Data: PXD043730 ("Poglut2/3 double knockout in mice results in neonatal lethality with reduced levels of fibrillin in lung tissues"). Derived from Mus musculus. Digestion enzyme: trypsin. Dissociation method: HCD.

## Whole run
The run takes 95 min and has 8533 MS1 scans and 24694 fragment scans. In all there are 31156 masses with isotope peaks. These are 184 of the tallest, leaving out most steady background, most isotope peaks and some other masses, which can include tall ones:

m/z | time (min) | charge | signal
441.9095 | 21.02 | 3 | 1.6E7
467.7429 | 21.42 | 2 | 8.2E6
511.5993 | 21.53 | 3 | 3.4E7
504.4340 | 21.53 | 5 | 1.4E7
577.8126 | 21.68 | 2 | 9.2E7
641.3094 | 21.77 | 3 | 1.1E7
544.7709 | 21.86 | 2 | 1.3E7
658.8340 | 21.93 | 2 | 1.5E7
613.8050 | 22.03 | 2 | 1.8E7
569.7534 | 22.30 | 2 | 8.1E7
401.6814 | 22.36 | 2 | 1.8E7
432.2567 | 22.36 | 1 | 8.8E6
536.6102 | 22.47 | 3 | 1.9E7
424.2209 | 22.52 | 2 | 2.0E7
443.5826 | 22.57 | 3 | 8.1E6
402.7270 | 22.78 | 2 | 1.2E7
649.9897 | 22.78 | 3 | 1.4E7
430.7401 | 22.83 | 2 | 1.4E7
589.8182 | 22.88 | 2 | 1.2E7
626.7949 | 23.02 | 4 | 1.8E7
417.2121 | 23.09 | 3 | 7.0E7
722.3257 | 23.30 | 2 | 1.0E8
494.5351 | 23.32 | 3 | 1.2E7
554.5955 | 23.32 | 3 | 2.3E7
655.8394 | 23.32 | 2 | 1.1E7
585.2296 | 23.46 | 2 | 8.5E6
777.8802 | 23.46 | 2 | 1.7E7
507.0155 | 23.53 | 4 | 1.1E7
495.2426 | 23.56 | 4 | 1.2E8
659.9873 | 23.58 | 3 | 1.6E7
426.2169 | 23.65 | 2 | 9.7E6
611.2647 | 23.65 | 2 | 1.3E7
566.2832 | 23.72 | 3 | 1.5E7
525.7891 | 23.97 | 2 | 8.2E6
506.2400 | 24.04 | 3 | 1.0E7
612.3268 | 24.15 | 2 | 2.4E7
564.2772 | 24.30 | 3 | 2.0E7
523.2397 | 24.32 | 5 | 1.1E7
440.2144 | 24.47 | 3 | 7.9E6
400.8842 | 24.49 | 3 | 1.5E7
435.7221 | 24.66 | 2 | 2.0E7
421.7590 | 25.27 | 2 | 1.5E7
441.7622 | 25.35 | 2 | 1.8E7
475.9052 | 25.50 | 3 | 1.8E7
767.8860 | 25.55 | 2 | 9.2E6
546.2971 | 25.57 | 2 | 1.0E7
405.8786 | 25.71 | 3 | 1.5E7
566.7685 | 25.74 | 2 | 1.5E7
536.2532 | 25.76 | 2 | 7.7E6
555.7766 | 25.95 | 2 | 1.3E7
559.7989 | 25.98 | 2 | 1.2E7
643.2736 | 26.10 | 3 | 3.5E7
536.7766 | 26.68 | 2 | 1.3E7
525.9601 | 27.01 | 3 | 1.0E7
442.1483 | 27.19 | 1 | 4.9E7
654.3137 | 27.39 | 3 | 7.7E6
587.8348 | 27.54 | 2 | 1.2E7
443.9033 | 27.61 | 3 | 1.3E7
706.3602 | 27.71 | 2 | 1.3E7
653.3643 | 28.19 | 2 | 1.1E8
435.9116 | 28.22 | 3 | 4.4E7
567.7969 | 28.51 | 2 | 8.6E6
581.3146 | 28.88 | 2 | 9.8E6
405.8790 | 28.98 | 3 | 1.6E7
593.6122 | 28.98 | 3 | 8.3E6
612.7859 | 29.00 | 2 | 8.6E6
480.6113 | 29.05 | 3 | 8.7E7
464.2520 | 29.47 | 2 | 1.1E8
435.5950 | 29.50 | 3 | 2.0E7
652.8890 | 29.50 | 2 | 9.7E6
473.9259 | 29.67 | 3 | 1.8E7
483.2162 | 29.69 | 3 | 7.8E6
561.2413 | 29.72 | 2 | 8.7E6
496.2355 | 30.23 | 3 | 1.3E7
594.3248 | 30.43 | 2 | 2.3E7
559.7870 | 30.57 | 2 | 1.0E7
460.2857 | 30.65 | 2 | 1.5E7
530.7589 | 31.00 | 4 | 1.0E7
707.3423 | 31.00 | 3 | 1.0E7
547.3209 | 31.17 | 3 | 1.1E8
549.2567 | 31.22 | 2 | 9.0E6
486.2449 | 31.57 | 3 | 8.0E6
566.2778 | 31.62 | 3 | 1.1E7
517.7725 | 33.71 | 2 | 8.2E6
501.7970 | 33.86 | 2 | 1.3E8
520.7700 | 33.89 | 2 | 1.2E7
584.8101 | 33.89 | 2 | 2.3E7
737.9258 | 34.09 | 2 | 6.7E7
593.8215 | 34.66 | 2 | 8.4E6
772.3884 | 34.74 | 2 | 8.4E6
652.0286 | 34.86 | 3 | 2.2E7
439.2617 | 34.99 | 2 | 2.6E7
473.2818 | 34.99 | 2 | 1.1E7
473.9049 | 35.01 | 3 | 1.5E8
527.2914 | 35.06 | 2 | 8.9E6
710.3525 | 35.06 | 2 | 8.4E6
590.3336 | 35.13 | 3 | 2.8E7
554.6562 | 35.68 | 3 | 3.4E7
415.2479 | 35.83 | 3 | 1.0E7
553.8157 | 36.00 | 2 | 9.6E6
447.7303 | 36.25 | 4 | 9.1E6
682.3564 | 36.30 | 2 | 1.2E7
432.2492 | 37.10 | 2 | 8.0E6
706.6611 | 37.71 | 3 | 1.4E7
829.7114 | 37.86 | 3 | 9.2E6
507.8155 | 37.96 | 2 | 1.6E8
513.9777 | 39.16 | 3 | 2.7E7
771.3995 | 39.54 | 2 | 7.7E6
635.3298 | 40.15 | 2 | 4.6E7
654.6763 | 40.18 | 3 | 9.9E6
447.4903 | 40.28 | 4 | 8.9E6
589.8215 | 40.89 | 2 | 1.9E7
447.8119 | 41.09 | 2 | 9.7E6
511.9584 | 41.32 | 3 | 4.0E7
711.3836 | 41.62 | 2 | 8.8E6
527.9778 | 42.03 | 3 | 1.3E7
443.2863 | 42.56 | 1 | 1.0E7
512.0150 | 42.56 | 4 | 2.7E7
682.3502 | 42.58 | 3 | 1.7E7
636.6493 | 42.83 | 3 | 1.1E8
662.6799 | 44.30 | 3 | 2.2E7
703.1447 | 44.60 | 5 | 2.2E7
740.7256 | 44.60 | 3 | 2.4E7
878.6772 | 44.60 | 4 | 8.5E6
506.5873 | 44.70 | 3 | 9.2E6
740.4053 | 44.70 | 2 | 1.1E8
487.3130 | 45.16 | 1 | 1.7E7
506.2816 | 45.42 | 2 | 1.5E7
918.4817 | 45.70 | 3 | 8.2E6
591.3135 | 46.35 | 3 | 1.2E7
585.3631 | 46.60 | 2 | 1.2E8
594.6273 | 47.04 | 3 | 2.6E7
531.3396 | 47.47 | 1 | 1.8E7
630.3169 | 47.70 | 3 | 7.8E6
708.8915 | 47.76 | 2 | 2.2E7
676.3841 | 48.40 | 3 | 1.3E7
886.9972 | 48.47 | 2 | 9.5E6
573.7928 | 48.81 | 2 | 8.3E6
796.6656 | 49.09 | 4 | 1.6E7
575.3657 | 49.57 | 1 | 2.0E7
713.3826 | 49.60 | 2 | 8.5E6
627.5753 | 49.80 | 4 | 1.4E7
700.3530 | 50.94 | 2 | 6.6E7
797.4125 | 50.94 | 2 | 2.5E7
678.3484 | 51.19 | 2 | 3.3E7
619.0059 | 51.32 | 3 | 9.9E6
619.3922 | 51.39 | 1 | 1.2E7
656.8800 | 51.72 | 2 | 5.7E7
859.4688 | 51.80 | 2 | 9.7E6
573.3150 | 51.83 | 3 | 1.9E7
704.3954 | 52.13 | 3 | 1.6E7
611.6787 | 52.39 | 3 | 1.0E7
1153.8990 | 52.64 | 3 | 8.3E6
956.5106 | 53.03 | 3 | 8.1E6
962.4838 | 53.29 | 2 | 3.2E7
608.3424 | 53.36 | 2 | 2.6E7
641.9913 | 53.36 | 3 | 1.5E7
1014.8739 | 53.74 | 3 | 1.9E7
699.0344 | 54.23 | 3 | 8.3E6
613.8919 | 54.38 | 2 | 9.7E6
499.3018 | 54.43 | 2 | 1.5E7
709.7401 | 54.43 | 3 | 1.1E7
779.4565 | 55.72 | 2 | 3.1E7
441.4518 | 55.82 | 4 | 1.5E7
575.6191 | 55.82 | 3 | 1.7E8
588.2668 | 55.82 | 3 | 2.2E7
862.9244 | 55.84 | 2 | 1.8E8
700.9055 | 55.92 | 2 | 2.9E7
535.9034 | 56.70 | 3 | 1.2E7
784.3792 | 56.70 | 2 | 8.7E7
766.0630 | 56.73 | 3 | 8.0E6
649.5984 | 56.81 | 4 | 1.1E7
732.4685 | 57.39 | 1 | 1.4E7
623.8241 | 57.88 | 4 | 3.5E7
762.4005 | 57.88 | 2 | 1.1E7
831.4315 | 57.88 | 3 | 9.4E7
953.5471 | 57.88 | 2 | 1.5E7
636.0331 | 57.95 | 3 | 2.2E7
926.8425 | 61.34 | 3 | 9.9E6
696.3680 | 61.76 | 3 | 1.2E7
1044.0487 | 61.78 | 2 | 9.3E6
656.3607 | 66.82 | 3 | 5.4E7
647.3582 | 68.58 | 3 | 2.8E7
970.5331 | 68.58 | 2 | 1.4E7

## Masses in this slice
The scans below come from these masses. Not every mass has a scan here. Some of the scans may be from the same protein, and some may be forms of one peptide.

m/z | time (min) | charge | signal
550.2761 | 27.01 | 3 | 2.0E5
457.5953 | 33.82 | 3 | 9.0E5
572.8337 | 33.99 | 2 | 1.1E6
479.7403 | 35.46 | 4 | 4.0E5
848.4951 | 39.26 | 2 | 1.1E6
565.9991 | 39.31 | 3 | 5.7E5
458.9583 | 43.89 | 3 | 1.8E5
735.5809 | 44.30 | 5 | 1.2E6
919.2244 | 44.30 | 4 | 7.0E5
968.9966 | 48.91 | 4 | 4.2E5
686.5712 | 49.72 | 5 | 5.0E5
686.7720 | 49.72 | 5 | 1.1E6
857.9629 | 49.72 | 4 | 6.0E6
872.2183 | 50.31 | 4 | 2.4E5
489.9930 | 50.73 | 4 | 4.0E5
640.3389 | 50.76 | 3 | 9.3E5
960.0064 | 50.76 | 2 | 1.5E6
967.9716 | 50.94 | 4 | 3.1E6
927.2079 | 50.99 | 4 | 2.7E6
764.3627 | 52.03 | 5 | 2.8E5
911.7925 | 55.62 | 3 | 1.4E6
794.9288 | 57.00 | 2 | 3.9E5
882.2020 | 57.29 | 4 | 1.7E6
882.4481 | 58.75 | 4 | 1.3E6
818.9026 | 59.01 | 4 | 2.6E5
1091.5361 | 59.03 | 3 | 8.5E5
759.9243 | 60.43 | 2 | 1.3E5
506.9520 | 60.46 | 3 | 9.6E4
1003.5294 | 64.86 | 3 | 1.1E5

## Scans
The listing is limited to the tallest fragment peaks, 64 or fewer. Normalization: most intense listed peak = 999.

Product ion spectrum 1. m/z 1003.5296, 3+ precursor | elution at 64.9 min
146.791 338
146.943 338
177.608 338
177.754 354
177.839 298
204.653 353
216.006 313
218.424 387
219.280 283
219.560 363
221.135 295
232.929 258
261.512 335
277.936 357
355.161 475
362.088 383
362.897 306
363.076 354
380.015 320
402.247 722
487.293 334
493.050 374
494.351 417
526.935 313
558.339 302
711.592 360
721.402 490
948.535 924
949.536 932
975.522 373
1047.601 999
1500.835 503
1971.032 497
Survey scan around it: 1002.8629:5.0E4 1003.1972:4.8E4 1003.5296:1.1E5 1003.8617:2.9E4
Ions assigned: nothing assigned
Call: none found
Seems to contain ions of: LM[Oxidation]EPIYLVEIQC[Carbamidomethyl]PEQVVGGIYGVLNR/3 at m/z 1002.52, with 402.247 (y3), 558.339 (y5), 721.402 (y6), 975.522 (b8), 1047.601 (y10)

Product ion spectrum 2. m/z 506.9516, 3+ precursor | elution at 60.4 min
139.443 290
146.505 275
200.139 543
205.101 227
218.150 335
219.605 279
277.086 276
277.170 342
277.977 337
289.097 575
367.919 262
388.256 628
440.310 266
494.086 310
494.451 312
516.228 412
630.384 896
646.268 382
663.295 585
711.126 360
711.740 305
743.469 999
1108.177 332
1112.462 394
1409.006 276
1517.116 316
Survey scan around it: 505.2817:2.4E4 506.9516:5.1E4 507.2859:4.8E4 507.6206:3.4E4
Ions assigned: 200.139 (a2), 218.150 (y2), 289.097 (int(C[Carbamidomethyl]Q)), 388.256 (y4), 516.228 (b4), 630.384 (y6), 646.268 (b5-17), 663.295 (b5), 743.469 (y7)
Call: NIC[Carbamidomethyl]QFLIEIGLAK
Chance of being right: 99%

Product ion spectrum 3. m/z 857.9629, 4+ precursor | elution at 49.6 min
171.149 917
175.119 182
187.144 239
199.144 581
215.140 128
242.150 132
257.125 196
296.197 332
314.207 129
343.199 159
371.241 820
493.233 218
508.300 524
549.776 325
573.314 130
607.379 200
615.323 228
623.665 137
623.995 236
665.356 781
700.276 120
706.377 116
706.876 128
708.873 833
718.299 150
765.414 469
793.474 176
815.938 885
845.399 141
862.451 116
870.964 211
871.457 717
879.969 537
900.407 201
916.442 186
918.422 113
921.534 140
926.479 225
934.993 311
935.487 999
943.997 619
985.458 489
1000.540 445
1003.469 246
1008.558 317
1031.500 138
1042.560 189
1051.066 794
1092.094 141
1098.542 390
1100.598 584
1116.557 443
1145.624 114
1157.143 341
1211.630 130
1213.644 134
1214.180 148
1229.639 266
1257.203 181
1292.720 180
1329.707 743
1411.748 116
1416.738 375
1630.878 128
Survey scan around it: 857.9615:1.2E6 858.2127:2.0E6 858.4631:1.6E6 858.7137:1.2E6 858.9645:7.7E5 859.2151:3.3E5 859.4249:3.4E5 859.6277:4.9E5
Ions assigned: 171.149 (a2), 175.119 (y1), 187.144 (int(TI-28)), 199.144 (b2), 215.140 (int(TI)), 242.150 (int(IQ)), 257.125 (int(QQ)), 296.197 (int(SIL-18)), 314.207 (int(SIL)), 343.199 (b4), 371.241 (y3), 508.300 (y4), 573.314 (y10^2), 665.356 (y12^2), 708.873 (y13^2), 765.414 (y14^2), 793.474 (y7), 815.938 (y15^2), 845.399 (b9), 870.964 (y16-18^2), 871.457 (y16-17^2), 879.969 (y16^2), 916.442 (b10), 921.534 (y8), 934.993 (y17-18^2), 935.487 (y17-17^2), 943.997 (y17^2), 985.458 (b11-18), 1000.540 (y18^2), 1003.469 (b11), 1008.558 (y9), 1042.560 (y19-17^2), 1051.066 (y19^2), 1092.094 (y20-17^2), 1098.542 (b12-18), 1100.598 (y20^2), 1116.557 (b12), 1145.624 (y10), 1157.143 (y21^2), 1211.630 (b13-18), 1229.639 (b13), 1257.203 (y23^2), 1292.720 (y24^2), 1329.707 (y12), 1411.748 (b28^2), 1416.738 (y13), 1630.878 (y15)
Call: VVSGSGTQEASILVTIQQTLSPSHSQSVVHPVR
Chance of being right: 99%

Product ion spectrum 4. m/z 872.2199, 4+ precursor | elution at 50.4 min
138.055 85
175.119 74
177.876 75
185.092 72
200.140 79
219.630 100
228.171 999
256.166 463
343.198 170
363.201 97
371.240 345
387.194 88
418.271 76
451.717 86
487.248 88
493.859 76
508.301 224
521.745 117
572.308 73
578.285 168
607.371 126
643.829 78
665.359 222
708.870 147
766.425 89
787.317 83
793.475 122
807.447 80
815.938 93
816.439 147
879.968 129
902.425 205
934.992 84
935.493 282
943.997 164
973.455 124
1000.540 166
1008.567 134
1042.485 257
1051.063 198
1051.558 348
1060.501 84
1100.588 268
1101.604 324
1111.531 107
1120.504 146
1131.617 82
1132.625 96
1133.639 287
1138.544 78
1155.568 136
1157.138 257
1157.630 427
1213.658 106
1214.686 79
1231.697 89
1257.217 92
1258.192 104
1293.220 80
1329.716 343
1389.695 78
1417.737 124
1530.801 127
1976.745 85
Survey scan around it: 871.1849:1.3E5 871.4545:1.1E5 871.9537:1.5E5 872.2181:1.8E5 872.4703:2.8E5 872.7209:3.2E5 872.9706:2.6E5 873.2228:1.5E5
Compared with scan 3, this peptide measures about 57.03 Da heavier. The peaks in common include scan 3's y15^2, y16^2, y17^2, y18^2, y19^2, y20^2, y21^2 and y23^2. Shifted by that mass: that scan's b2 to 256.166, b9 to 902.425, b10 to 973.455, b11 to 1060.501.
Ions assigned: 175.119 (y1), 185.092 (int(SP)), 228.171 (a2), 256.166 (b2), 343.198 (b3), 371.240 (y3), 487.248 (b5), 508.301 (y4), 607.371 (y5), 665.359 (y12^2), 708.870 (y13^2), 793.475 (y7), 815.938 (y15^2), 816.439 (y15^2+i), 879.968 (y16^2), 902.425 (b9), 934.992 (y17-18^2), 935.493 (y17-17^2), 943.997 (y17^2), 973.455 (b10), 1000.540 (y18^2), 1008.567 (y9), 1042.485 (b11-18), 1051.063 (y19^2), 1051.558 (y19^2+i), 1060.501 (b11), 1100.588 (y20^2), 1155.568 (b12-18), 1157.138 (y21^2), 1157.630 (y21^2+i), 1257.217 (y23^2), 1329.716 (y12)
Call: [Carbamidomethyl]-VVSGSGTQEASILVTIQQTLSPSHSQSVVHPVR
Chance of being right: 70%
Lower-ranked matches: anything else, probability 30%

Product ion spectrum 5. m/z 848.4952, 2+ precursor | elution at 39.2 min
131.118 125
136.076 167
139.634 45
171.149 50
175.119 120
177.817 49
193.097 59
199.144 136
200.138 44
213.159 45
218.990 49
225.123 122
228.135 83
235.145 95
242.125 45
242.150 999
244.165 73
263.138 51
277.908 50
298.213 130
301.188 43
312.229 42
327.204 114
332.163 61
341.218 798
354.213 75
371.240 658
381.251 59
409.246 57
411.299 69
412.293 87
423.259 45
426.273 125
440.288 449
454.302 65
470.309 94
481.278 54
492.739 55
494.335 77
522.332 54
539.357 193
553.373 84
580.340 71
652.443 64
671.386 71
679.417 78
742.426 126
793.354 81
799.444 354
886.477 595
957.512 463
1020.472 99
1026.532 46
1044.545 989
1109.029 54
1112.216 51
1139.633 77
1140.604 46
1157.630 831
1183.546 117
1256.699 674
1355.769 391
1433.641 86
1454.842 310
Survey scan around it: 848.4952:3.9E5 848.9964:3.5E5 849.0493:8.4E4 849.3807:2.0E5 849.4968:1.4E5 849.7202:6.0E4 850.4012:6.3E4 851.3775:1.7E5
Ions assigned: 171.149 (int(VV-28)), 175.119 (y1), 199.144 (int(VV)), 200.138 (int(QV-28)), 213.159 (int(VL)), 225.123 (b2-17), 228.135 (int(QV)), 242.150 (b2), 298.213 (int(VVV)), 312.229 (int(VVL)), 327.204 (int(QVV)), 341.218 (b3), 354.213 (y3-17), 371.240 (y3), 411.299 (int(VVVL)), 412.293 (a4), 423.259 (b4-17), 426.273 (int(QVVV)), 440.288 (b4), 470.309 (y4), 522.332 (b5-17), 539.357 (b5), 652.443 (b6), 671.386 (y6), 742.426 (y7), 799.444 (y8), 886.477 (y9), 957.512 (y10), 1026.532 (y11-18), 1044.545 (y11), 1139.633 (b12), 1140.604 (y12-17), 1157.630 (y12), 1256.699 (y13), 1355.769 (y14), 1454.842 (y15)
Call: IQVVVLSASGANSVPVR
Chance of being right: 99%

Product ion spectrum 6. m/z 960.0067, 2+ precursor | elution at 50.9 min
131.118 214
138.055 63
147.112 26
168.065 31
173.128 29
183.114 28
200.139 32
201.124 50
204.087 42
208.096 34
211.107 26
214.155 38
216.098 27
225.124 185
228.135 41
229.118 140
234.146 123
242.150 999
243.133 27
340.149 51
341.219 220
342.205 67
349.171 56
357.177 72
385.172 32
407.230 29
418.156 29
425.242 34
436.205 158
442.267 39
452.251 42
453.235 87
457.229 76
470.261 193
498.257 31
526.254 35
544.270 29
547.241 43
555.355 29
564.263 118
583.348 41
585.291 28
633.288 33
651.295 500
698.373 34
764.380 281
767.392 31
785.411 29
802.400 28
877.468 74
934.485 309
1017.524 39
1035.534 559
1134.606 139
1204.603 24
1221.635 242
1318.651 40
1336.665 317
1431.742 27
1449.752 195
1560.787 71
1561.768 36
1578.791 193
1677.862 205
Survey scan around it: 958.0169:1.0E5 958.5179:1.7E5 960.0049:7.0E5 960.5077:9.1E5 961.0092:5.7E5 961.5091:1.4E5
Ions assigned: 147.112 (y1), 173.128 (int(VT-28)), 183.114 (int(VT-18)), 200.139 (int(QV-28)), 201.124 (int(VT)), 211.107 (int(VE-18)), 214.155 (a2), 216.098 (int(SQ)), 225.124 (b2-17), 228.135 (int(QV)), 229.118 (int(VE)), 234.146 (y2), 242.150 (b2), 243.133 (int(EL)), 341.219 (b3), 342.205 (int(VEL)), 349.171 (y3), 357.177 (int(QVE)), 418.156 (int(SQSD)), 436.205 (y4), 442.267 (a4), 452.251 (b4-18), 453.235 (b4-17), 457.229 (int(VELD)), 470.261 (b4), 547.241 (y5-17), 555.355 (a5), 564.263 (y5), 583.348 (b5), 633.288 (y6-18), 651.295 (y6), 698.373 (b6), 764.380 (y7), 767.392 (b7-18), 785.411 (b7), 877.468 (y8), 934.485 (y9), 1017.524 (y10-18), 1035.534 (y10), 1134.606 (y11), 1204.603 (y12-17), 1221.635 (y12), 1318.651 (y13-18), 1336.665 (y13), 1431.742 (y14-18), 1449.752 (y14), 1560.787 (y15-18), 1561.768 (y15-17), 1578.791 (y15), 1677.862 (y16)
Call: LQVELDSVTGLLSQSDSK
Chance of being right: 99%

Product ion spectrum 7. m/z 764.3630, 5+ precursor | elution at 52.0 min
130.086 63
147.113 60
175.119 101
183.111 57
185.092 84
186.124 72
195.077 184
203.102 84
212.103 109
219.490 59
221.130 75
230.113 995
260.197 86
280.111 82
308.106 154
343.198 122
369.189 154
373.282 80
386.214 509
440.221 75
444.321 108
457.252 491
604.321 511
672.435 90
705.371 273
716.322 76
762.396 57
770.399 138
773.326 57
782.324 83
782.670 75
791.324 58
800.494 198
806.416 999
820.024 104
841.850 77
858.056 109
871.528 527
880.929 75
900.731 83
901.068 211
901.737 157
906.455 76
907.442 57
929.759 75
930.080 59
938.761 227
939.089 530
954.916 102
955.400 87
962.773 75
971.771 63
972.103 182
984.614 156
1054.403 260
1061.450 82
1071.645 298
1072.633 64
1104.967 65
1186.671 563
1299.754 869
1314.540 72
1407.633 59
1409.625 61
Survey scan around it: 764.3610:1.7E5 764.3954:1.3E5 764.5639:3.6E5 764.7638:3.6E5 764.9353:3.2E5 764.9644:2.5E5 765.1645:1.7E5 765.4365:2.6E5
Ions assigned: 175.119 (y1), 280.111 (a2), 308.106 (b2), 369.189 (y3-17), 386.214 (y3), 440.221 (y4-17), 457.252 (y4), 604.321 (y5), 705.371 (y6), 782.324 (b19^3), 806.416 (y7), 820.024 (b20^3), 900.731 (b22^3), 901.068 (b22^3+i), 954.916 (b15^2), 971.771 (b24^3), 972.103 (b24^3+i), 1054.403 (b8), 1314.540 (b10), 1407.633 (b23^2)
Call: C[Carbamidomethyl]FIC[Carbamidomethyl]DSRDPYHETLNPDSHLIENVVTTFAPNR
Chance of being right: 90%

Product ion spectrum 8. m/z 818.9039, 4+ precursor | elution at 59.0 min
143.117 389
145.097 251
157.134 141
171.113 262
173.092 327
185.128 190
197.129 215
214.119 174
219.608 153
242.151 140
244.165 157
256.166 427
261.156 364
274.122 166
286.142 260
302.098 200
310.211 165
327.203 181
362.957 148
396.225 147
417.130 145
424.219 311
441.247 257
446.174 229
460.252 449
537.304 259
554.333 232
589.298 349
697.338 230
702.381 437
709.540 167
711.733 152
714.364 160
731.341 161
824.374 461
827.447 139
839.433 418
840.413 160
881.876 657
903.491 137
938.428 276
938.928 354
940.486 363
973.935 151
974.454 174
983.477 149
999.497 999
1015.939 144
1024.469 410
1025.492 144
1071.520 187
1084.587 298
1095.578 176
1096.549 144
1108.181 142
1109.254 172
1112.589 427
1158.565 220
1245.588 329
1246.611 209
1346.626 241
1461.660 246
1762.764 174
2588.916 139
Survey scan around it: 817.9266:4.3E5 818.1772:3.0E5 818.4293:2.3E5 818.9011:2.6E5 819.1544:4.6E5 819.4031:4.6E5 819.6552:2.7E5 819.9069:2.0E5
Ions assigned: 143.117 (int(IG-28)), 145.097 (int(TA-28)), 157.134 (int(AI-28)), 171.113 (int(IG)), 173.092 (int(TA)), 185.128 (int(AI)), 256.166 (b3), 261.156 (y2), 274.122 (int(LC[Carbamidomethyl])), 286.142 (y5-18^2), 302.098 (int(DGE)), 327.203 (b4), 417.130 (int(DGED)), 424.219 (b5-17), 441.247 (b5), 446.174 (int(C[Carbamidomethyl]IGD)), 460.252 (y4), 537.304 (b6-17), 554.333 (b6), 589.298 (y5), 697.338 (b7-17), 702.381 (y6), 714.364 (b7), 731.341 (y13^2), 824.374 (y15^2), 827.447 (b8), 839.433 (y7), 881.876 (y16^2), 938.428 (y17^2), 938.928 (y17^2+i), 940.486 (y8), 973.935 (y18^2), 999.497 (b10), 1015.939 (y19-17^2), 1024.469 (y19^2), 1071.520 (y9), 1084.587 (a11), 1112.589 (b11), 1158.565 (y10), 1245.588 (y11), 1346.626 (y12), 1461.660 (y13), 1762.764 (y16)
Call: AAIANLC[Carbamidomethyl]IGDLITAIDGEDTSSMTHLEAQNK
Chance of being right: 99%

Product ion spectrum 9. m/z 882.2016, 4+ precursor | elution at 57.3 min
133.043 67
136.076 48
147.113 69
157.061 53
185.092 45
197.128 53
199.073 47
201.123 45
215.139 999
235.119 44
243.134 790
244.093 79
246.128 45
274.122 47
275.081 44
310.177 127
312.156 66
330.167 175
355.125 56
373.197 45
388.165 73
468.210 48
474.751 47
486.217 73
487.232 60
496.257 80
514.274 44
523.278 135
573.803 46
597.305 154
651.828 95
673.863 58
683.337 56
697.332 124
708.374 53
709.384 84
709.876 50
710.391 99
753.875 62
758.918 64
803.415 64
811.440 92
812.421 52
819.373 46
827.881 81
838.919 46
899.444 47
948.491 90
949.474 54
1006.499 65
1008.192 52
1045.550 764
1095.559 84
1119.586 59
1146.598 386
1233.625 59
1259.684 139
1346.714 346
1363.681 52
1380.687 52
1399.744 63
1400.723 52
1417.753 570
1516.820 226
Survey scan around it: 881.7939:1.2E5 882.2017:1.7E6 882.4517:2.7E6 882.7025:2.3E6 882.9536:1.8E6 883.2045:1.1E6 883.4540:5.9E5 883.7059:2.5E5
Ions assigned: 133.043 (imm C(cam)), 136.076 (imm Y), 147.113 (y1), 185.092 (int(SP)), 201.123 (int(SL)), 215.139 (a2), 235.119 (int(PH)), 243.134 (b2), 246.128 (int(C[Carbamidomethyl]L-28)), 274.122 (int(C[Carbamidomethyl]L)), 275.081 (int(NC[Carbamidomethyl])), 310.177 (y2), 312.156 (b3-18), 330.167 (b3), 388.165 (int(LNC[Carbamidomethyl])), 474.751 (y7^2), 486.217 (b5-18), 487.232 (int(NC[Carbamidomethyl]LV)), 496.257 (y3), 514.274 (y8-18^2), 523.278 (y8^2), 573.803 (y9^2), 597.305 (y4), 673.863 (y11^2), 709.384 (y12^2), 710.391 (y5), 758.918 (y13^2), 811.440 (y6), 948.491 (y7), 1008.192 (y27^3), 1045.550 (y8), 1146.598 (y9), 1233.625 (y21-17^2), 1259.684 (y10), 1346.714 (y11), 1399.744 (y12-18), 1400.723 (y12-17), 1417.753 (y12), 1516.820 (y13)
Call: IESSSPSLANGHTLDLNC[Carbamidomethyl]LVASLTPHTITWYK
Chance of being right: 99%

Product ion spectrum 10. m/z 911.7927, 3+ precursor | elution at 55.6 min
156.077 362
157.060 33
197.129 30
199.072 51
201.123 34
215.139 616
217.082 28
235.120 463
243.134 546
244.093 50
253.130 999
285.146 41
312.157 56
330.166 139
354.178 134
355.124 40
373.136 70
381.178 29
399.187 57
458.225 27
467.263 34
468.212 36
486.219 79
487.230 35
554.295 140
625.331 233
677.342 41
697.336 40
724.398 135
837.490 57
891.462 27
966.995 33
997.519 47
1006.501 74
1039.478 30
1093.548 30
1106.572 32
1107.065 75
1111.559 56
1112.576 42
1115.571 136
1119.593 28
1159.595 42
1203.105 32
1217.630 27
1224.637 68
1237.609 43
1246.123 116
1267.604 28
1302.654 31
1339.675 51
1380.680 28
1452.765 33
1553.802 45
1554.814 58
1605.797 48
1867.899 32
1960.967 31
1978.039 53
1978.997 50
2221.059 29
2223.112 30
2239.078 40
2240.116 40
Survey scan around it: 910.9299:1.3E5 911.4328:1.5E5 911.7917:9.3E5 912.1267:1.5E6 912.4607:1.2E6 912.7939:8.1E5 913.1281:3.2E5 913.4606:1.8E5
Against scan 9, this peptide measures about 792.42 Da lighter. The peaks in common include scan 9's b2 and b3. Shifted by that mass: that scan's y8 to 253.130 (y2 here), y9 to 354.178 (y3 here), y10 to 467.263 (y4 here), y11 to 554.295 (y5 here), y12 to 625.331 (y6 here).
Ions assigned: 156.077 (y1), 199.072 (int(ES-18)), 201.123 (int(SL)), 215.139 (a2), 217.082 (int(ES)), 235.120 (y2-18), 243.134 (b2), 253.130 (y2), 312.157 (b3-18), 330.166 (b3), 354.178 (y3), 399.187 (b4-18), 467.263 (y4), 486.219 (b5-18), 554.295 (y5), 625.331 (y6), 724.398 (y7), 837.490 (y8), 966.995 (y18^2), 997.519 (y9), 1093.548 (y10-18), 1106.572 (y21-18^2), 1107.065 (y21-17^2), 1111.559 (y10), 1115.571 (y21^2), 1224.637 (y11), 1237.609 (y24-17^2), 1246.123 (y24^2), 1339.675 (y12), 1452.765 (y13), 1553.802 (y14), 1554.814 (y14+i), 1605.797 (b16-17)
Call: IESSSPSLANGHTLDLNC[Carbamidomethyl]LVASLTPH
Chance of being right: 99%

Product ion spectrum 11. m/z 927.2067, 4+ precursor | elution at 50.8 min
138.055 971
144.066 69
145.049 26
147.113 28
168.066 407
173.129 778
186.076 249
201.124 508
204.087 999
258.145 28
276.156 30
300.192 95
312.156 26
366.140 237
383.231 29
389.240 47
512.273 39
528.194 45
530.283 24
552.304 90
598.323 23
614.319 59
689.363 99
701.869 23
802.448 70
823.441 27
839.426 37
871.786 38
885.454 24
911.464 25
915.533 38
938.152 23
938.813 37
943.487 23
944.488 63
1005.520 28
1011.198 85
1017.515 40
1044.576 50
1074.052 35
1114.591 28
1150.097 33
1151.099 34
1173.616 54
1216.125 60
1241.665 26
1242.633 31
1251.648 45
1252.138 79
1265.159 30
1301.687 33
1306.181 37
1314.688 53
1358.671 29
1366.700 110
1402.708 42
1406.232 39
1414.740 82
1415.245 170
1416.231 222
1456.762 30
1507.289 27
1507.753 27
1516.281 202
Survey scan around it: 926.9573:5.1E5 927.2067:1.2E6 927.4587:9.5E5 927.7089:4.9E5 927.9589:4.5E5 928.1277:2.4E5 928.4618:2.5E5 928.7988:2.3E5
Ions assigned: 138.055 (HexNAc fragment oxonium), 144.066 (HexNAc fragment oxonium), 147.113 (y1), 168.066 (HexNAc-2H2O oxonium), 173.129 (a2), 186.076 (HexNAc-H2O oxonium), 201.124 (b2), 204.087 (HexNAc oxonium), 258.145 (y2-18), 276.156 (y2), 300.192 (b3), 366.140 (HexHexNAc oxonium), 383.231 (b4-18), 389.240 (y3), 512.273 (b5-18), 528.194 (Hex2HexNAc oxonium), 530.283 (b5), 552.304 (y4), 689.363 (y5), 701.869 (y11^2), 802.448 (y6), 915.533 (y7), 943.487 (Y0^3), 1011.198 (Y1^3), 1044.576 (y8), 1114.591 (y19^2), 1150.097 (y20^2), 1173.616 (y9), 1241.665 (b12), 1265.159 (y22^2), 1301.687 (y10), 1306.181 (y23-17^2), 1314.688 (y23^2), 1414.740 (Y0^2), 1415.245 (Y0^2+i), 1516.281 (Y1^2)
Call: TVVTEAGNLLKDNATQEEILHYLEK carrying about 876 Da of N-glycan of unsettled composition, taking the precursor as the M+1 isotope peak
Chance of being right: 90%

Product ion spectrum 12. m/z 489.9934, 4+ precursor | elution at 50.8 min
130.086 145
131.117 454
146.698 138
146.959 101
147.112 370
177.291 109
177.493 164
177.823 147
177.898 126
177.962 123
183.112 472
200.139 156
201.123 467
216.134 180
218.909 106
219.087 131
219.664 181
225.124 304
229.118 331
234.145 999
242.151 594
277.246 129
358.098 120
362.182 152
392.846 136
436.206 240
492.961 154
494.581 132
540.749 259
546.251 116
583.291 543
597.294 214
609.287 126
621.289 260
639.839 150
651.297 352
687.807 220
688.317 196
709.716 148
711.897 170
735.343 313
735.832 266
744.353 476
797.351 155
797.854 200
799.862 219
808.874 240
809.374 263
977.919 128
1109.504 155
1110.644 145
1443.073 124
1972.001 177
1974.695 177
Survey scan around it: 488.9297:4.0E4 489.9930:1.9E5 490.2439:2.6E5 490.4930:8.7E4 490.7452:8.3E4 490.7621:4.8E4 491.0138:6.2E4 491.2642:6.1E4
Ions assigned: 130.086 (y1-17), 147.112 (y1), 216.134 (y2-18), 225.124 (b2-17), 234.145 (y2), 242.151 (b2), 436.206 (y4), 546.251 (y5-18), 651.297 (y6), 687.807 (y13^2), 735.343 (y14-18^2), 735.832 (y14-17^2), 744.353 (y14^2), 799.862 (y15-18^2), 808.874 (y15^2), 809.374 (y15^2+i)
Call: LQVELDSVTGLLSQSDSK plus a calcium ion in place of two protons (+37.947 Da), site not determined
Chance of being right: 40%
Lower-ranked matches: anything else, probability 60%

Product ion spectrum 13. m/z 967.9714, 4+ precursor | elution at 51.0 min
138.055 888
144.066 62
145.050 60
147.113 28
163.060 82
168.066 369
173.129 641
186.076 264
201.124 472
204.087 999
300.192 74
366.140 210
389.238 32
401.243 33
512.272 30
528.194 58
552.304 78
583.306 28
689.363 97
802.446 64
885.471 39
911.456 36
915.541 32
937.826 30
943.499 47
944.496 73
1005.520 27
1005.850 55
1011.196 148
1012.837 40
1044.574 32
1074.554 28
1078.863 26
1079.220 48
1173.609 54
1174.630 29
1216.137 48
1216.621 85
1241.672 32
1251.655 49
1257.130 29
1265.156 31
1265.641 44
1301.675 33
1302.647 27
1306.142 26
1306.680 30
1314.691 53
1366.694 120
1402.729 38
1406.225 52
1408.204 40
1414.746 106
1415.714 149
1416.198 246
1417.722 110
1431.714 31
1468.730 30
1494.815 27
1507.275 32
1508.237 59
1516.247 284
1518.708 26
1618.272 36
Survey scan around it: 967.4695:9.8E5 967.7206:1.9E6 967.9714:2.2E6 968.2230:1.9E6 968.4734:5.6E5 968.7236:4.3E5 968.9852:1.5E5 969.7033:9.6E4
Ions assigned: 138.055 (HexNAc fragment oxonium), 144.066 (HexNAc fragment oxonium), 147.113 (y1), 168.066 (HexNAc-2H2O oxonium), 173.129 (a2), 186.076 (HexNAc-H2O oxonium), 201.124 (b2), 204.087 (HexNAc oxonium), 300.192 (b3), 366.140 (HexHexNAc oxonium), 389.238 (y3), 401.243 (b4), 512.272 (b5-18), 528.194 (Hex2HexNAc oxonium), 552.304 (y4), 583.306 (b6-18), 689.363 (y5), 802.446 (y6), 885.471 (b9), 915.541 (y7), 943.499 (Y0^3), 1005.520 (b19-17^2), 1011.196 (Y1^3), 1044.574 (y8), 1173.609 (y9), 1241.672 (b12), 1265.156 (y22^2), 1301.675 (y10), 1314.691 (y23^2), 1402.729 (y11), 1414.746 (Y0^2)
Call: TVVTEAGNLLKDNATQEEILHYLEK, glycosylated (about 1038 Da of glycan, composition uncertain), taking the precursor as the M+2 isotope peak
Chance of being right: 90%

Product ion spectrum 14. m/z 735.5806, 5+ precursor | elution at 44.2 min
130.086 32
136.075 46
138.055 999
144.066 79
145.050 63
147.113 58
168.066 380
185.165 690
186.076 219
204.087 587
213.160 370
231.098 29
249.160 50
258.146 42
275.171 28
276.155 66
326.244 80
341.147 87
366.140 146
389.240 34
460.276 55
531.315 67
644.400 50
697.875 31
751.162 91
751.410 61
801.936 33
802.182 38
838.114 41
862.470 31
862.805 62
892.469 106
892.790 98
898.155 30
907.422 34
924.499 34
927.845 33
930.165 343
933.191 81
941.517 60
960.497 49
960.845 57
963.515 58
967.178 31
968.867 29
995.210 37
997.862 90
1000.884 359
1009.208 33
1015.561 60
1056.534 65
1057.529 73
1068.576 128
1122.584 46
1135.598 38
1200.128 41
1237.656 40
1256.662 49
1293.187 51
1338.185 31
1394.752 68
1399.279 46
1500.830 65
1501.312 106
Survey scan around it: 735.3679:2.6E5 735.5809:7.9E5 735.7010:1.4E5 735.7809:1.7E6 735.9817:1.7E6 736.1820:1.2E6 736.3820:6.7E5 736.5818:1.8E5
Ions assigned: 130.086 (y1-17), 136.075 (imm Y), 138.055 (HexNAc fragment oxonium), 144.066 (HexNAc fragment oxonium), 147.113 (y1), 168.066 (HexNAc-2H2O oxonium), 185.165 (a2), 186.076 (HexNAc-H2O oxonium), 204.087 (HexNAc oxonium), 213.160 (b2), 258.146 (y2-18), 276.155 (y2), 326.244 (b3), 366.140 (HexHexNAc oxonium), 389.240 (y3), 460.276 (y4), 531.315 (y5), 644.400 (y6), 862.470 (y22^3), 862.805 (y22^3+i), 933.191 (Y0^3), 1000.884 (Y1^3), 1015.561 (y9), 1068.576 (b18-18^2), 1122.584 (Y3^3), 1293.187 (y22^2), 1399.279 (Y0^2), 1500.830 (Y1^2)
Call: LVLYLEHNLEKNSTKEEILAALEK, glycosylated (about 876 Da of glycan, composition uncertain)
Chance of being right: 90%

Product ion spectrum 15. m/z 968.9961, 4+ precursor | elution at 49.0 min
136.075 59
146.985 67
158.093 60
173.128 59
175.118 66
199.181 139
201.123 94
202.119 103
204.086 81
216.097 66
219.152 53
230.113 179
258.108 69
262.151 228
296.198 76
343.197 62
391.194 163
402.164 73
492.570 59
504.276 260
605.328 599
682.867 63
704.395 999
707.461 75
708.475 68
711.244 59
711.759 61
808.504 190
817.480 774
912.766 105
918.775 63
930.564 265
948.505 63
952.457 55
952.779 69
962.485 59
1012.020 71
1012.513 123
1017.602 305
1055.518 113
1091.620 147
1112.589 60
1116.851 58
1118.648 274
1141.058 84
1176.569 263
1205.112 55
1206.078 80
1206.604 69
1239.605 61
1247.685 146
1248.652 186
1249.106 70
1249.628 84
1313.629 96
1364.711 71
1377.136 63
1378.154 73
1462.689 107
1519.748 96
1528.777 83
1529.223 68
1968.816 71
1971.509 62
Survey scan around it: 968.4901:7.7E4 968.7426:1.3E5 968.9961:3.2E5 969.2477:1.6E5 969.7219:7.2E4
Ions assigned: 136.075 (imm Y), 158.093 (y1-17), 173.128 (int(VT-28)), 175.118 (y1), 201.123 (int(VT)), 216.097 (int(SQ)), 230.113 (int(QE-28)), 258.108 (int(QE)), 262.151 (y2), 391.194 (y3), 402.164 (int(GSQE)), 504.276 (y4), 605.328 (y5), 682.867 (b13^2), 704.395 (y6), 707.461 (b6), 808.504 (b7), 817.480 (y7), 930.564 (y8), 962.485 (b17^2), 1012.020 (b18^2), 1012.513 (b18^2+i), 1017.602 (y9), 1055.518 (b19^2), 1091.620 (b10), 1118.648 (y10), 1141.058 (b21^2), 1176.569 (b22^2), 1239.605 (b24-18^2), 1247.685 (y11), 1364.711 (b13), 1377.136 (b26^2), 1462.689 (b28-17^2)
Call: LRIPQVTPADSGEYVC[Carbamidomethyl]HVSNGAGSQETSLIVTIESR picked at isotope +2
Chance of being right: 98%

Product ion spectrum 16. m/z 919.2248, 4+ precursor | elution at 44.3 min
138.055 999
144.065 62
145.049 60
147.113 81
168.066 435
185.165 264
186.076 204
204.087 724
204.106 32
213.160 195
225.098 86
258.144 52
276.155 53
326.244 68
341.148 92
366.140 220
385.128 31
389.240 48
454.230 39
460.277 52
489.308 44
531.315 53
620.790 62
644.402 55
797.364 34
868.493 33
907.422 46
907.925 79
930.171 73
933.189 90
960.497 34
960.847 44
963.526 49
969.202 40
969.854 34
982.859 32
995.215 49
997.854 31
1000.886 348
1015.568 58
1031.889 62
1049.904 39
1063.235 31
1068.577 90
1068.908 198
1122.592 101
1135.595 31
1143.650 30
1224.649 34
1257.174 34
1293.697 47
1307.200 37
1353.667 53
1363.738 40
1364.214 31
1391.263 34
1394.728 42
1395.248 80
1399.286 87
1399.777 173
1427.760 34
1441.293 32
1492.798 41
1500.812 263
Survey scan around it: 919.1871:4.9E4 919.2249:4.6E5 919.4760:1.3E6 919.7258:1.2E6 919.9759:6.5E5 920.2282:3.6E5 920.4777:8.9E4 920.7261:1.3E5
Ions assigned: 138.055 (HexNAc fragment oxonium), 144.065 (HexNAc fragment oxonium), 147.113 (y1), 168.066 (HexNAc-2H2O oxonium), 185.165 (a2), 186.076 (HexNAc-H2O oxonium), 204.087 (HexNAc oxonium), 213.160 (b2), 258.144 (y2-18), 276.155 (y2), 326.244 (b3), 366.140 (HexHexNAc oxonium), 389.240 (y3), 460.277 (y4), 489.308 (b4), 531.315 (y5), 644.402 (y6), 868.493 (b7), 933.189 (Y0^3), 1000.886 (Y1^3), 1015.568 (y9), 1068.577 (b18-18^2), 1122.592 (Y3^3), 1500.812 (Y1^2)
Call: LVLYLEHNLEKNSTKEEILAALEK with an N-glycan of about 876 Da, composition not settled
Chance of being right: 90%

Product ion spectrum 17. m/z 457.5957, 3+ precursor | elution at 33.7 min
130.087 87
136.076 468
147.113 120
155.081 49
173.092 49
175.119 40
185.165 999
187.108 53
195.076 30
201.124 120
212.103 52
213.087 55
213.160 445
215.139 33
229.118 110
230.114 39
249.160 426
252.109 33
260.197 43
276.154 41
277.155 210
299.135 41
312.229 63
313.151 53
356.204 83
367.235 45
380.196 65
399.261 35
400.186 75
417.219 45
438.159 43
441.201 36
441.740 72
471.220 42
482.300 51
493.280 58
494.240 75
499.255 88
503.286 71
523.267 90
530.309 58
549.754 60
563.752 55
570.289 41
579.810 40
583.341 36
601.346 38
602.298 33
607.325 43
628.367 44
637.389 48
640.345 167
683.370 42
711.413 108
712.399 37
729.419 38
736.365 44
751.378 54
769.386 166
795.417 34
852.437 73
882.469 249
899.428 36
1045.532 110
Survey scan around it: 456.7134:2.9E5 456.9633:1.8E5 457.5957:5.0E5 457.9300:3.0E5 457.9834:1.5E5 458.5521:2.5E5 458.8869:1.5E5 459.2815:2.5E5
Ions assigned: 130.087 (y1-17), 136.076 (imm Y), 147.113 (y1), 185.165 (a2), 213.160 (b2), 249.160 (int(LY-28)), 252.109 (int(HN)), 276.154 (y2), 277.155 (int(LY)), 380.196 (int(LEH)), 441.740 (y7^2), 494.240 (int(LEHN)), 503.286 (y4), 523.267 (y8^2), 579.810 (y9^2), 640.345 (y5), 751.378 (y6-18), 769.386 (y6), 882.469 (y7), 1045.532 (y8)
Call: LVLYLEHNLEK
Chance of being right: 99%

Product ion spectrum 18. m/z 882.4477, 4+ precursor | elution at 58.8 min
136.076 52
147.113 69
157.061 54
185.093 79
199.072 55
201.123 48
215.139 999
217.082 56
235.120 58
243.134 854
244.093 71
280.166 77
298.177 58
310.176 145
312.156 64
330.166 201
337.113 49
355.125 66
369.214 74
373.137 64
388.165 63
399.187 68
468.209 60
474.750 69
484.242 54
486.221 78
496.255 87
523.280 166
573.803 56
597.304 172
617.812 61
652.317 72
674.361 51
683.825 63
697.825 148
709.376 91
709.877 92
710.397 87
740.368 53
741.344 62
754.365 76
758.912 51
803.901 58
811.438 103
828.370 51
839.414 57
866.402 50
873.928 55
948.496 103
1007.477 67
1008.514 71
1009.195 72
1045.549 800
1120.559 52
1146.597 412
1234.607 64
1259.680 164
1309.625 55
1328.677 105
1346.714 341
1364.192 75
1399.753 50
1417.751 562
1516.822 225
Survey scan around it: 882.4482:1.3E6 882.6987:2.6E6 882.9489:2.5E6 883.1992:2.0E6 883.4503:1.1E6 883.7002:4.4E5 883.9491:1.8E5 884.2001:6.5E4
Relative to scan 9, this peptide measures about 0.98 Da heavier. The peaks in common include that scan's y9, y9^2, y10, y11, y12, y12^2, y13 and y13^2. Shifted by that mass, divided by the ion's charge: that scan's y27^3 to 1008.514.
Ions assigned: 136.076 (imm Y), 147.113 (y1), 185.093 (int(SP)), 199.072 (int(ES-18)), 201.123 (int(SL)), 215.139 (a2), 217.082 (int(ES)), 235.120 (int(PH)), 243.134 (b2), 244.093 (int(AN[Deamidated]G)), 280.166 (int(PSL-18)), 298.177 (int(PSL)), 310.176 (y2), 312.156 (b3-18), 330.166 (b3), 369.214 (int(PSLA)), 388.165 (int(LNC[Carbamidomethyl])), 399.187 (b4-18), 474.750 (y7^2), 484.242 (int(PSLAN[Deamidated])), 486.221 (b5-18), 496.255 (y3), 523.280 (y8^2), 573.803 (y9^2), 597.304 (y4), 709.376 (y12^2), 709.877 (y12^2+i), 758.912 (y13^2), 811.438 (y6), 948.496 (y7), 1008.514 (y27^3), 1045.549 (y8), 1146.597 (y9), 1259.680 (y10), 1346.714 (y11), 1417.751 (y12), 1516.822 (y13)
Call: IESSSPSLAN[Deamidated]GHTLDLNC[Carbamidomethyl]LVASLTPHTITWYK
Chance of being right: 75%
Lower-ranked matches: IESSSPSLANGHTLDLN[Deamidated]C[Carbamidomethyl]LVASLTPHTITWYK, probability 15%

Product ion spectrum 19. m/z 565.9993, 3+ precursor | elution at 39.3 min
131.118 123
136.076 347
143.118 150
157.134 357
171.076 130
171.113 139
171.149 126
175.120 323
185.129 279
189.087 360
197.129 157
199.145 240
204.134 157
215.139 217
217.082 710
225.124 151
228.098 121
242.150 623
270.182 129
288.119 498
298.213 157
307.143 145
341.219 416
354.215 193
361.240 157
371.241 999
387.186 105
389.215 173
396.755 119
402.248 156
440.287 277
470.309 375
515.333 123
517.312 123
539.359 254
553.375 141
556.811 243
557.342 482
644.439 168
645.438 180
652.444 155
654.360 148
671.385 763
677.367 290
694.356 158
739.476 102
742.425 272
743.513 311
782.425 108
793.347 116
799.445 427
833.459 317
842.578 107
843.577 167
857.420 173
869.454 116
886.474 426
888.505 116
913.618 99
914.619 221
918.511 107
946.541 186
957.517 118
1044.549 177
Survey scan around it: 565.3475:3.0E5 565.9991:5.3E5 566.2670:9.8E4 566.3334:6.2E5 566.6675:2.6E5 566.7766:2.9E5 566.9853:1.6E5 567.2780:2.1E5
Same neutral mass as scan 5, in a different charge state and at about the same time. Shared peaks include that scan's y3, y4, y6, y7, y8, y9, y10 and y11.
Ions assigned: 171.149 (int(VV-28)), 175.120 (y1), 197.129 (int(VP)), 199.145 (int(VV)), 225.124 (b2-17), 242.150 (b2), 298.213 (int(VVV)), 341.219 (b3), 354.215 (y3-17), 371.241 (y3), 440.287 (b4), 470.309 (y4), 539.359 (b5), 557.342 (y5), 652.444 (b6), 654.360 (y6-17), 671.385 (y6), 739.476 (b7), 742.425 (y7), 782.425 (y8-17), 799.445 (y8), 869.454 (y9-17), 886.474 (y9), 957.517 (y10), 1044.549 (y11)
Call: IQVVVLSASGANSVPVR
Chance of being right: 99%

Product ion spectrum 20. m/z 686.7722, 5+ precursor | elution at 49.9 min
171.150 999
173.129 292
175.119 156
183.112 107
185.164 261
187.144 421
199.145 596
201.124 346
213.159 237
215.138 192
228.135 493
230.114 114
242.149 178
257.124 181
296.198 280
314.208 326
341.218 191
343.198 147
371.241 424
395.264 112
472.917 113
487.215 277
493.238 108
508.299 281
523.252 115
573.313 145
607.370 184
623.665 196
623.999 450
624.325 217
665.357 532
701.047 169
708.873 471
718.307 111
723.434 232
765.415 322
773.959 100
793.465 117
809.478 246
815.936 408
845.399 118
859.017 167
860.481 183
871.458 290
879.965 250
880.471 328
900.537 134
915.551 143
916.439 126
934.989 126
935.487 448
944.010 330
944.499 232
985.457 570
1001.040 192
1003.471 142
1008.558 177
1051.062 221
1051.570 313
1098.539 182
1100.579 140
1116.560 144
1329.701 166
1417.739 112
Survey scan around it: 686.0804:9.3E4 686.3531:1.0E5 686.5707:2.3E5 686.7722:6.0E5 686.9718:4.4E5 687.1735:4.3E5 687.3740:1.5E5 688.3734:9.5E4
Ions assigned: 171.150 (a2), 173.129 (int(SI-28)), 175.119 (y1), 183.112 (int(SI-18)), 185.164 (int(LV-28)), 187.144 (int(TI-28)), 199.145 (b2), 201.124 (int(SI)), 213.159 (int(LV)), 215.138 (int(TI)), 230.114 (int(TQ)), 242.149 (int(IQ)), 257.124 (int(QQ)), 296.198 (int(SIL-18)), 314.208 (int(SIL)), 343.198 (b4), 371.241 (y3), 472.917 (y13^3), 508.299 (y4), 573.313 (y10^2), 607.370 (y5), 665.357 (y12^2), 701.047 (y19^3), 708.873 (y13^2), 765.415 (y14^2), 793.465 (y7), 815.936 (y15^2), 845.399 (b9), 871.458 (y16-17^2), 879.965 (y16^2), 880.471 (y16^2+i), 916.439 (b10), 934.989 (y17-18^2), 935.487 (y17-17^2), 944.010 (y17^2), 985.457 (b11-18), 1003.471 (b11), 1008.558 (y9), 1051.062 (y19^2), 1051.570 (y19^2+i), 1098.539 (b12-18), 1116.560 (b12), 1329.701 (y12)
Call: VVSGSGTQEASILVTIQQTLSPSHSQSVVHPVR picked at isotope +1
Chance of being right: 98%

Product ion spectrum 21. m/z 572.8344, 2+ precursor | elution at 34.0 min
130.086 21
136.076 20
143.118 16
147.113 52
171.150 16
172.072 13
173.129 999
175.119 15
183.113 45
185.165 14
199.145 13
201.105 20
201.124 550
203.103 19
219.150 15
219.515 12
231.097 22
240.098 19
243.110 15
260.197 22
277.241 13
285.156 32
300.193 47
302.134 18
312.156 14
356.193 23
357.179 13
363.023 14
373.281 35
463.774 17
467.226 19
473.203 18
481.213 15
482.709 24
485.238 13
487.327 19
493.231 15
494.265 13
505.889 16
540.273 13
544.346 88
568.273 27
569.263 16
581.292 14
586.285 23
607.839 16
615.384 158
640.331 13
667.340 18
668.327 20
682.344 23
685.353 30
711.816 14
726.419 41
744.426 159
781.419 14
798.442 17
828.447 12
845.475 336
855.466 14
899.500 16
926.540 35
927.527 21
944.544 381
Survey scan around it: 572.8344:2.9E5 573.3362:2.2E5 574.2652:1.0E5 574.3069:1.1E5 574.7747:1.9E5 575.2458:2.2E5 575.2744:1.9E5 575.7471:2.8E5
Ions assigned: 130.086 (y1-17), 147.113 (y1), 171.150 (int(VV-28)), 172.072 (int(GN)), 173.129 (a2), 183.113 (b2-18), 199.145 (int(VV)), 201.124 (b2), 203.103 (int(TE-28)), 231.097 (int(TE)), 243.110 (int(AGN)), 260.197 (y2), 285.156 (int(GNL)), 300.193 (b3), 302.134 (int(TEA)), 356.193 (int(AGNL)), 373.281 (y3), 463.774 (y9-18^2), 487.327 (y4), 544.346 (y5), 615.384 (y6), 640.331 (b7-18), 726.419 (y7-18), 744.426 (y7), 828.447 (y8-17), 845.475 (y8), 926.540 (y9-18), 944.544 (y9)
Call: TVVTEAGNLLK
Chance of being right: 99%

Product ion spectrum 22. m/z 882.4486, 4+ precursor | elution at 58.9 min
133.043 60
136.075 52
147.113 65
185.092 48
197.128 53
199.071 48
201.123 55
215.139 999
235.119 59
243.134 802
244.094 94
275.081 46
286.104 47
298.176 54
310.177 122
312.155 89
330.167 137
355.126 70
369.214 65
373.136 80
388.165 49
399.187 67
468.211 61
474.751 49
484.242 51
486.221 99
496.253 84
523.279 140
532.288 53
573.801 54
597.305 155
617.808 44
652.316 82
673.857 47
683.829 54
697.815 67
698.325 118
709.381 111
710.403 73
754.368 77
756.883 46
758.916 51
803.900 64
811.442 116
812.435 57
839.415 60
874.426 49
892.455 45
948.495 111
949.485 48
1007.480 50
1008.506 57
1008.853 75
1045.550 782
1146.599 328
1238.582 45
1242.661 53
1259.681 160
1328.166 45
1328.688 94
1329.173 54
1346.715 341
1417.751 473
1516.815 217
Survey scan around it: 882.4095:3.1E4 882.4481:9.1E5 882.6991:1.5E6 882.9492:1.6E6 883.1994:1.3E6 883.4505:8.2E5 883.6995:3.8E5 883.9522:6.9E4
Compared with scan 9, this peptide measures about 0.99 Da heavier. The peaks in common include scan 9's y9^2, y10, y11, y11^2, y12, y12^2, y13 and y13^2. Moved by the same mass, divided by the ion's charge: scan 9's y27^3 to 1008.506.
Ions assigned: 133.043 (imm C(cam)), 136.075 (imm Y), 147.113 (y1), 185.092 (int(SP)), 201.123 (int(SL)), 215.139 (a2), 235.119 (int(PH)), 243.134 (b2), 244.094 (int(AN[Deamidated]G)), 275.081 (int(NC[Carbamidomethyl])), 298.176 (int(PSL)), 310.177 (y2), 312.155 (b3-18), 330.167 (b3), 369.214 (int(PSLA)), 388.165 (int(LNC[Carbamidomethyl])), 399.187 (b4-18), 474.751 (y7^2), 484.242 (int(PSLAN[Deamidated])), 486.221 (b5-18), 496.253 (y3), 523.279 (y8^2), 573.801 (y9^2), 597.305 (y4), 673.857 (y11^2), 709.381 (y12^2), 758.916 (y13^2), 811.442 (y6), 948.495 (y7), 1008.506 (y27^3), 1045.550 (y8), 1146.599 (y9), 1242.661 (y10-17), 1259.681 (y10), 1328.166 (y23^2), 1328.688 (y11-18), 1346.715 (y11), 1417.751 (y12), 1516.815 (y13)
Call: IESSSPSLAN[Deamidated]GHTLDLNC[Carbamidomethyl]LVASLTPHTITWYK
Chance of being right: 75%
Lower-ranked matches: IESSSPSLANGHTLDLN[Deamidated]C[Carbamidomethyl]LVASLTPHTITWYK, probability 15%; anything else, probability 10%

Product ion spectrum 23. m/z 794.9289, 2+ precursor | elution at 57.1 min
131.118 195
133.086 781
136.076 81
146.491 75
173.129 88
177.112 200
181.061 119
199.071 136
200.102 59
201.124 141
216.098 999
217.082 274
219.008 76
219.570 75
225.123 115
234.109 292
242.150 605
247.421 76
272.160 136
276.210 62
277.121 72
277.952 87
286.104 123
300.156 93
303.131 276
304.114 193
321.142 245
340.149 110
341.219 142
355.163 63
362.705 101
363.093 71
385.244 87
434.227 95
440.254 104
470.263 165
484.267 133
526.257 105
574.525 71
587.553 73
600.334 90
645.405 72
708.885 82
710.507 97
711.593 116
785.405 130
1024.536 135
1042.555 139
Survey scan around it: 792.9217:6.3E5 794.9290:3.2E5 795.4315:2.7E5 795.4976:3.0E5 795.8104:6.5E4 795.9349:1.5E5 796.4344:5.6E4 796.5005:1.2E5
Relative to scan 6, the neutral mass is about 330.16 Da lighter. Shared peaks include that scan's b2, b3, b4 and b7. Shifted by that mass: that scan's y5 to 234.109 (y2 here), y6 to 321.142 (y3 here), y7 to 434.227 (y4 here).
Ions assigned: 173.129 (int(VT-28)), 201.124 (int(VT)), 216.098 (y2-18), 217.082 (y2-17), 225.123 (b2-17), 234.109 (y2), 242.150 (b2), 272.160 (int(TGL)), 303.131 (y3-18), 304.114 (y3-17), 321.142 (y3), 341.219 (b3), 385.244 (int(TGLL)), 434.227 (y4), 470.263 (b4), 785.405 (b7), 1024.536 (b10-18), 1042.555 (b10)
Call: LQVELDSVTGLLSQS
Chance of being right: 99%

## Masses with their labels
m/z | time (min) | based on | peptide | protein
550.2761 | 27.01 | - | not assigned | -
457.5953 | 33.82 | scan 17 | LVLYLEHNLEK | Psap
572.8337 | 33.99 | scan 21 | TVVTEAGNLLK | Psap
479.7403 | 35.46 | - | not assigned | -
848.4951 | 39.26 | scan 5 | IQVVVLSASGANSVPVR | Hspg2
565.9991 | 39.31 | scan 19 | IQVVVLSASGANSVPVR | Hspg2
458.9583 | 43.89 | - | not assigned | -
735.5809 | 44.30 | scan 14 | LVLYLEHNLEKNSTKEEILAALEK, glycosylated (about 876 Da of glycan, composition uncertain) | Psap
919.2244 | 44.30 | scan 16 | LVLYLEHNLEKNSTKEEILAALEK, glycosylated (about 876 Da of glycan, composition uncertain) | Psap
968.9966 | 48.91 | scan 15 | LRIPQVTPADSGEYVC[Carbamidomethyl]HVSNGAGSQETSLIVTIESR picked at isotope +2 | Hspg2
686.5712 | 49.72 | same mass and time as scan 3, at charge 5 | VVSGSGTQEASILVTIQQTLSPSHSQSVVHPVR | Hspg2
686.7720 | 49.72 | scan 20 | VVSGSGTQEASILVTIQQTLSPSHSQSVVHPVR picked at isotope +1 | Hspg2
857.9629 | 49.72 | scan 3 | VVSGSGTQEASILVTIQQTLSPSHSQSVVHPVR | Hspg2
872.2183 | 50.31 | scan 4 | [Carbamidomethyl]-VVSGSGTQEASILVTIQQTLSPSHSQSVVHPVR (uncertain) | Hspg2, if the peptide is right
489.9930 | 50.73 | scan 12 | LQVELDSVTGLLSQSDSK with a calcium ion in place of two protons (+37.947 Da); the site is not settled (only a guess) | Myh9, if the peptide is right
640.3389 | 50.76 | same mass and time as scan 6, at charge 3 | LQVELDSVTGLLSQSDSK | Myh9
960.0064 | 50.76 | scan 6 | LQVELDSVTGLLSQSDSK | Myh9
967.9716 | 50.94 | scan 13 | TVVTEAGNLLKDNATQEEILHYLEK, glycosylated (about 1038 Da of glycan, composition uncertain), taking the precursor as the M+2 isotope peak | Psap
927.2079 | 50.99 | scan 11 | TVVTEAGNLLKDNATQEEILHYLEK plus an N-glycan near 876 Da; its composition is open, taking the precursor as the M+1 isotope peak | Psap
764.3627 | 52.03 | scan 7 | C[Carbamidomethyl]FIC[Carbamidomethyl]DSRDPYHETLNPDSHLIENVVTTFAPNR | Lamb1
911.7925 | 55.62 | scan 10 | IESSSPSLANGHTLDLNC[Carbamidomethyl]LVASLTPH | Hspg2
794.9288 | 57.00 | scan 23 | LQVELDSVTGLLSQS | Myh9
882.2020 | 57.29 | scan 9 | IESSSPSLANGHTLDLNC[Carbamidomethyl]LVASLTPHTITWYK | Hspg2
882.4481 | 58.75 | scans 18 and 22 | IESSSPSLAN[Deamidated]GHTLDLNC[Carbamidomethyl]LVASLTPHTITWYK (site uncertain) | Hspg2
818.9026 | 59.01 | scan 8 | AAIANLC[Carbamidomethyl]IGDLITAIDGEDTSSMTHLEAQNK | Pdlim1
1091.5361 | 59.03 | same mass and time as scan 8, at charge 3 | AAIANLC[Carbamidomethyl]IGDLITAIDGEDTSSMTHLEAQNK | Pdlim1
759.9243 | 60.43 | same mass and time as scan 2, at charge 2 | NIC[Carbamidomethyl]QFLIEIGLAK | Eif1
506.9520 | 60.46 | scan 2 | NIC[Carbamidomethyl]QFLIEIGLAK | Eif1
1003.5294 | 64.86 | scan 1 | not assigned | -

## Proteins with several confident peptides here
- Scans 3, 5, 9, 10, 15, 18, 19, 20 and 22: 5 peptides of Basement membrane-specific heparan sulfate proteoglycan core protein (Hspg2, E9PZ16). These scans cover residues 2037-2053, 2503-2567 and 2583-2618 of its 4383 residues. Scan 4 may belong here too.
- Scans 6 and 23: 2 peptides of Myosin-9 (Myh9, Q8VDD5). These scans cover residues 1278-1295 of its 1960 residues. Scan 12 may belong here too.
- Scans 11, 13, 14, 16, 17 and 21: 4 peptides of Prosaposin (Psap, Q61207). These scans cover residues 68-92 and 448-471 of its 557 residues.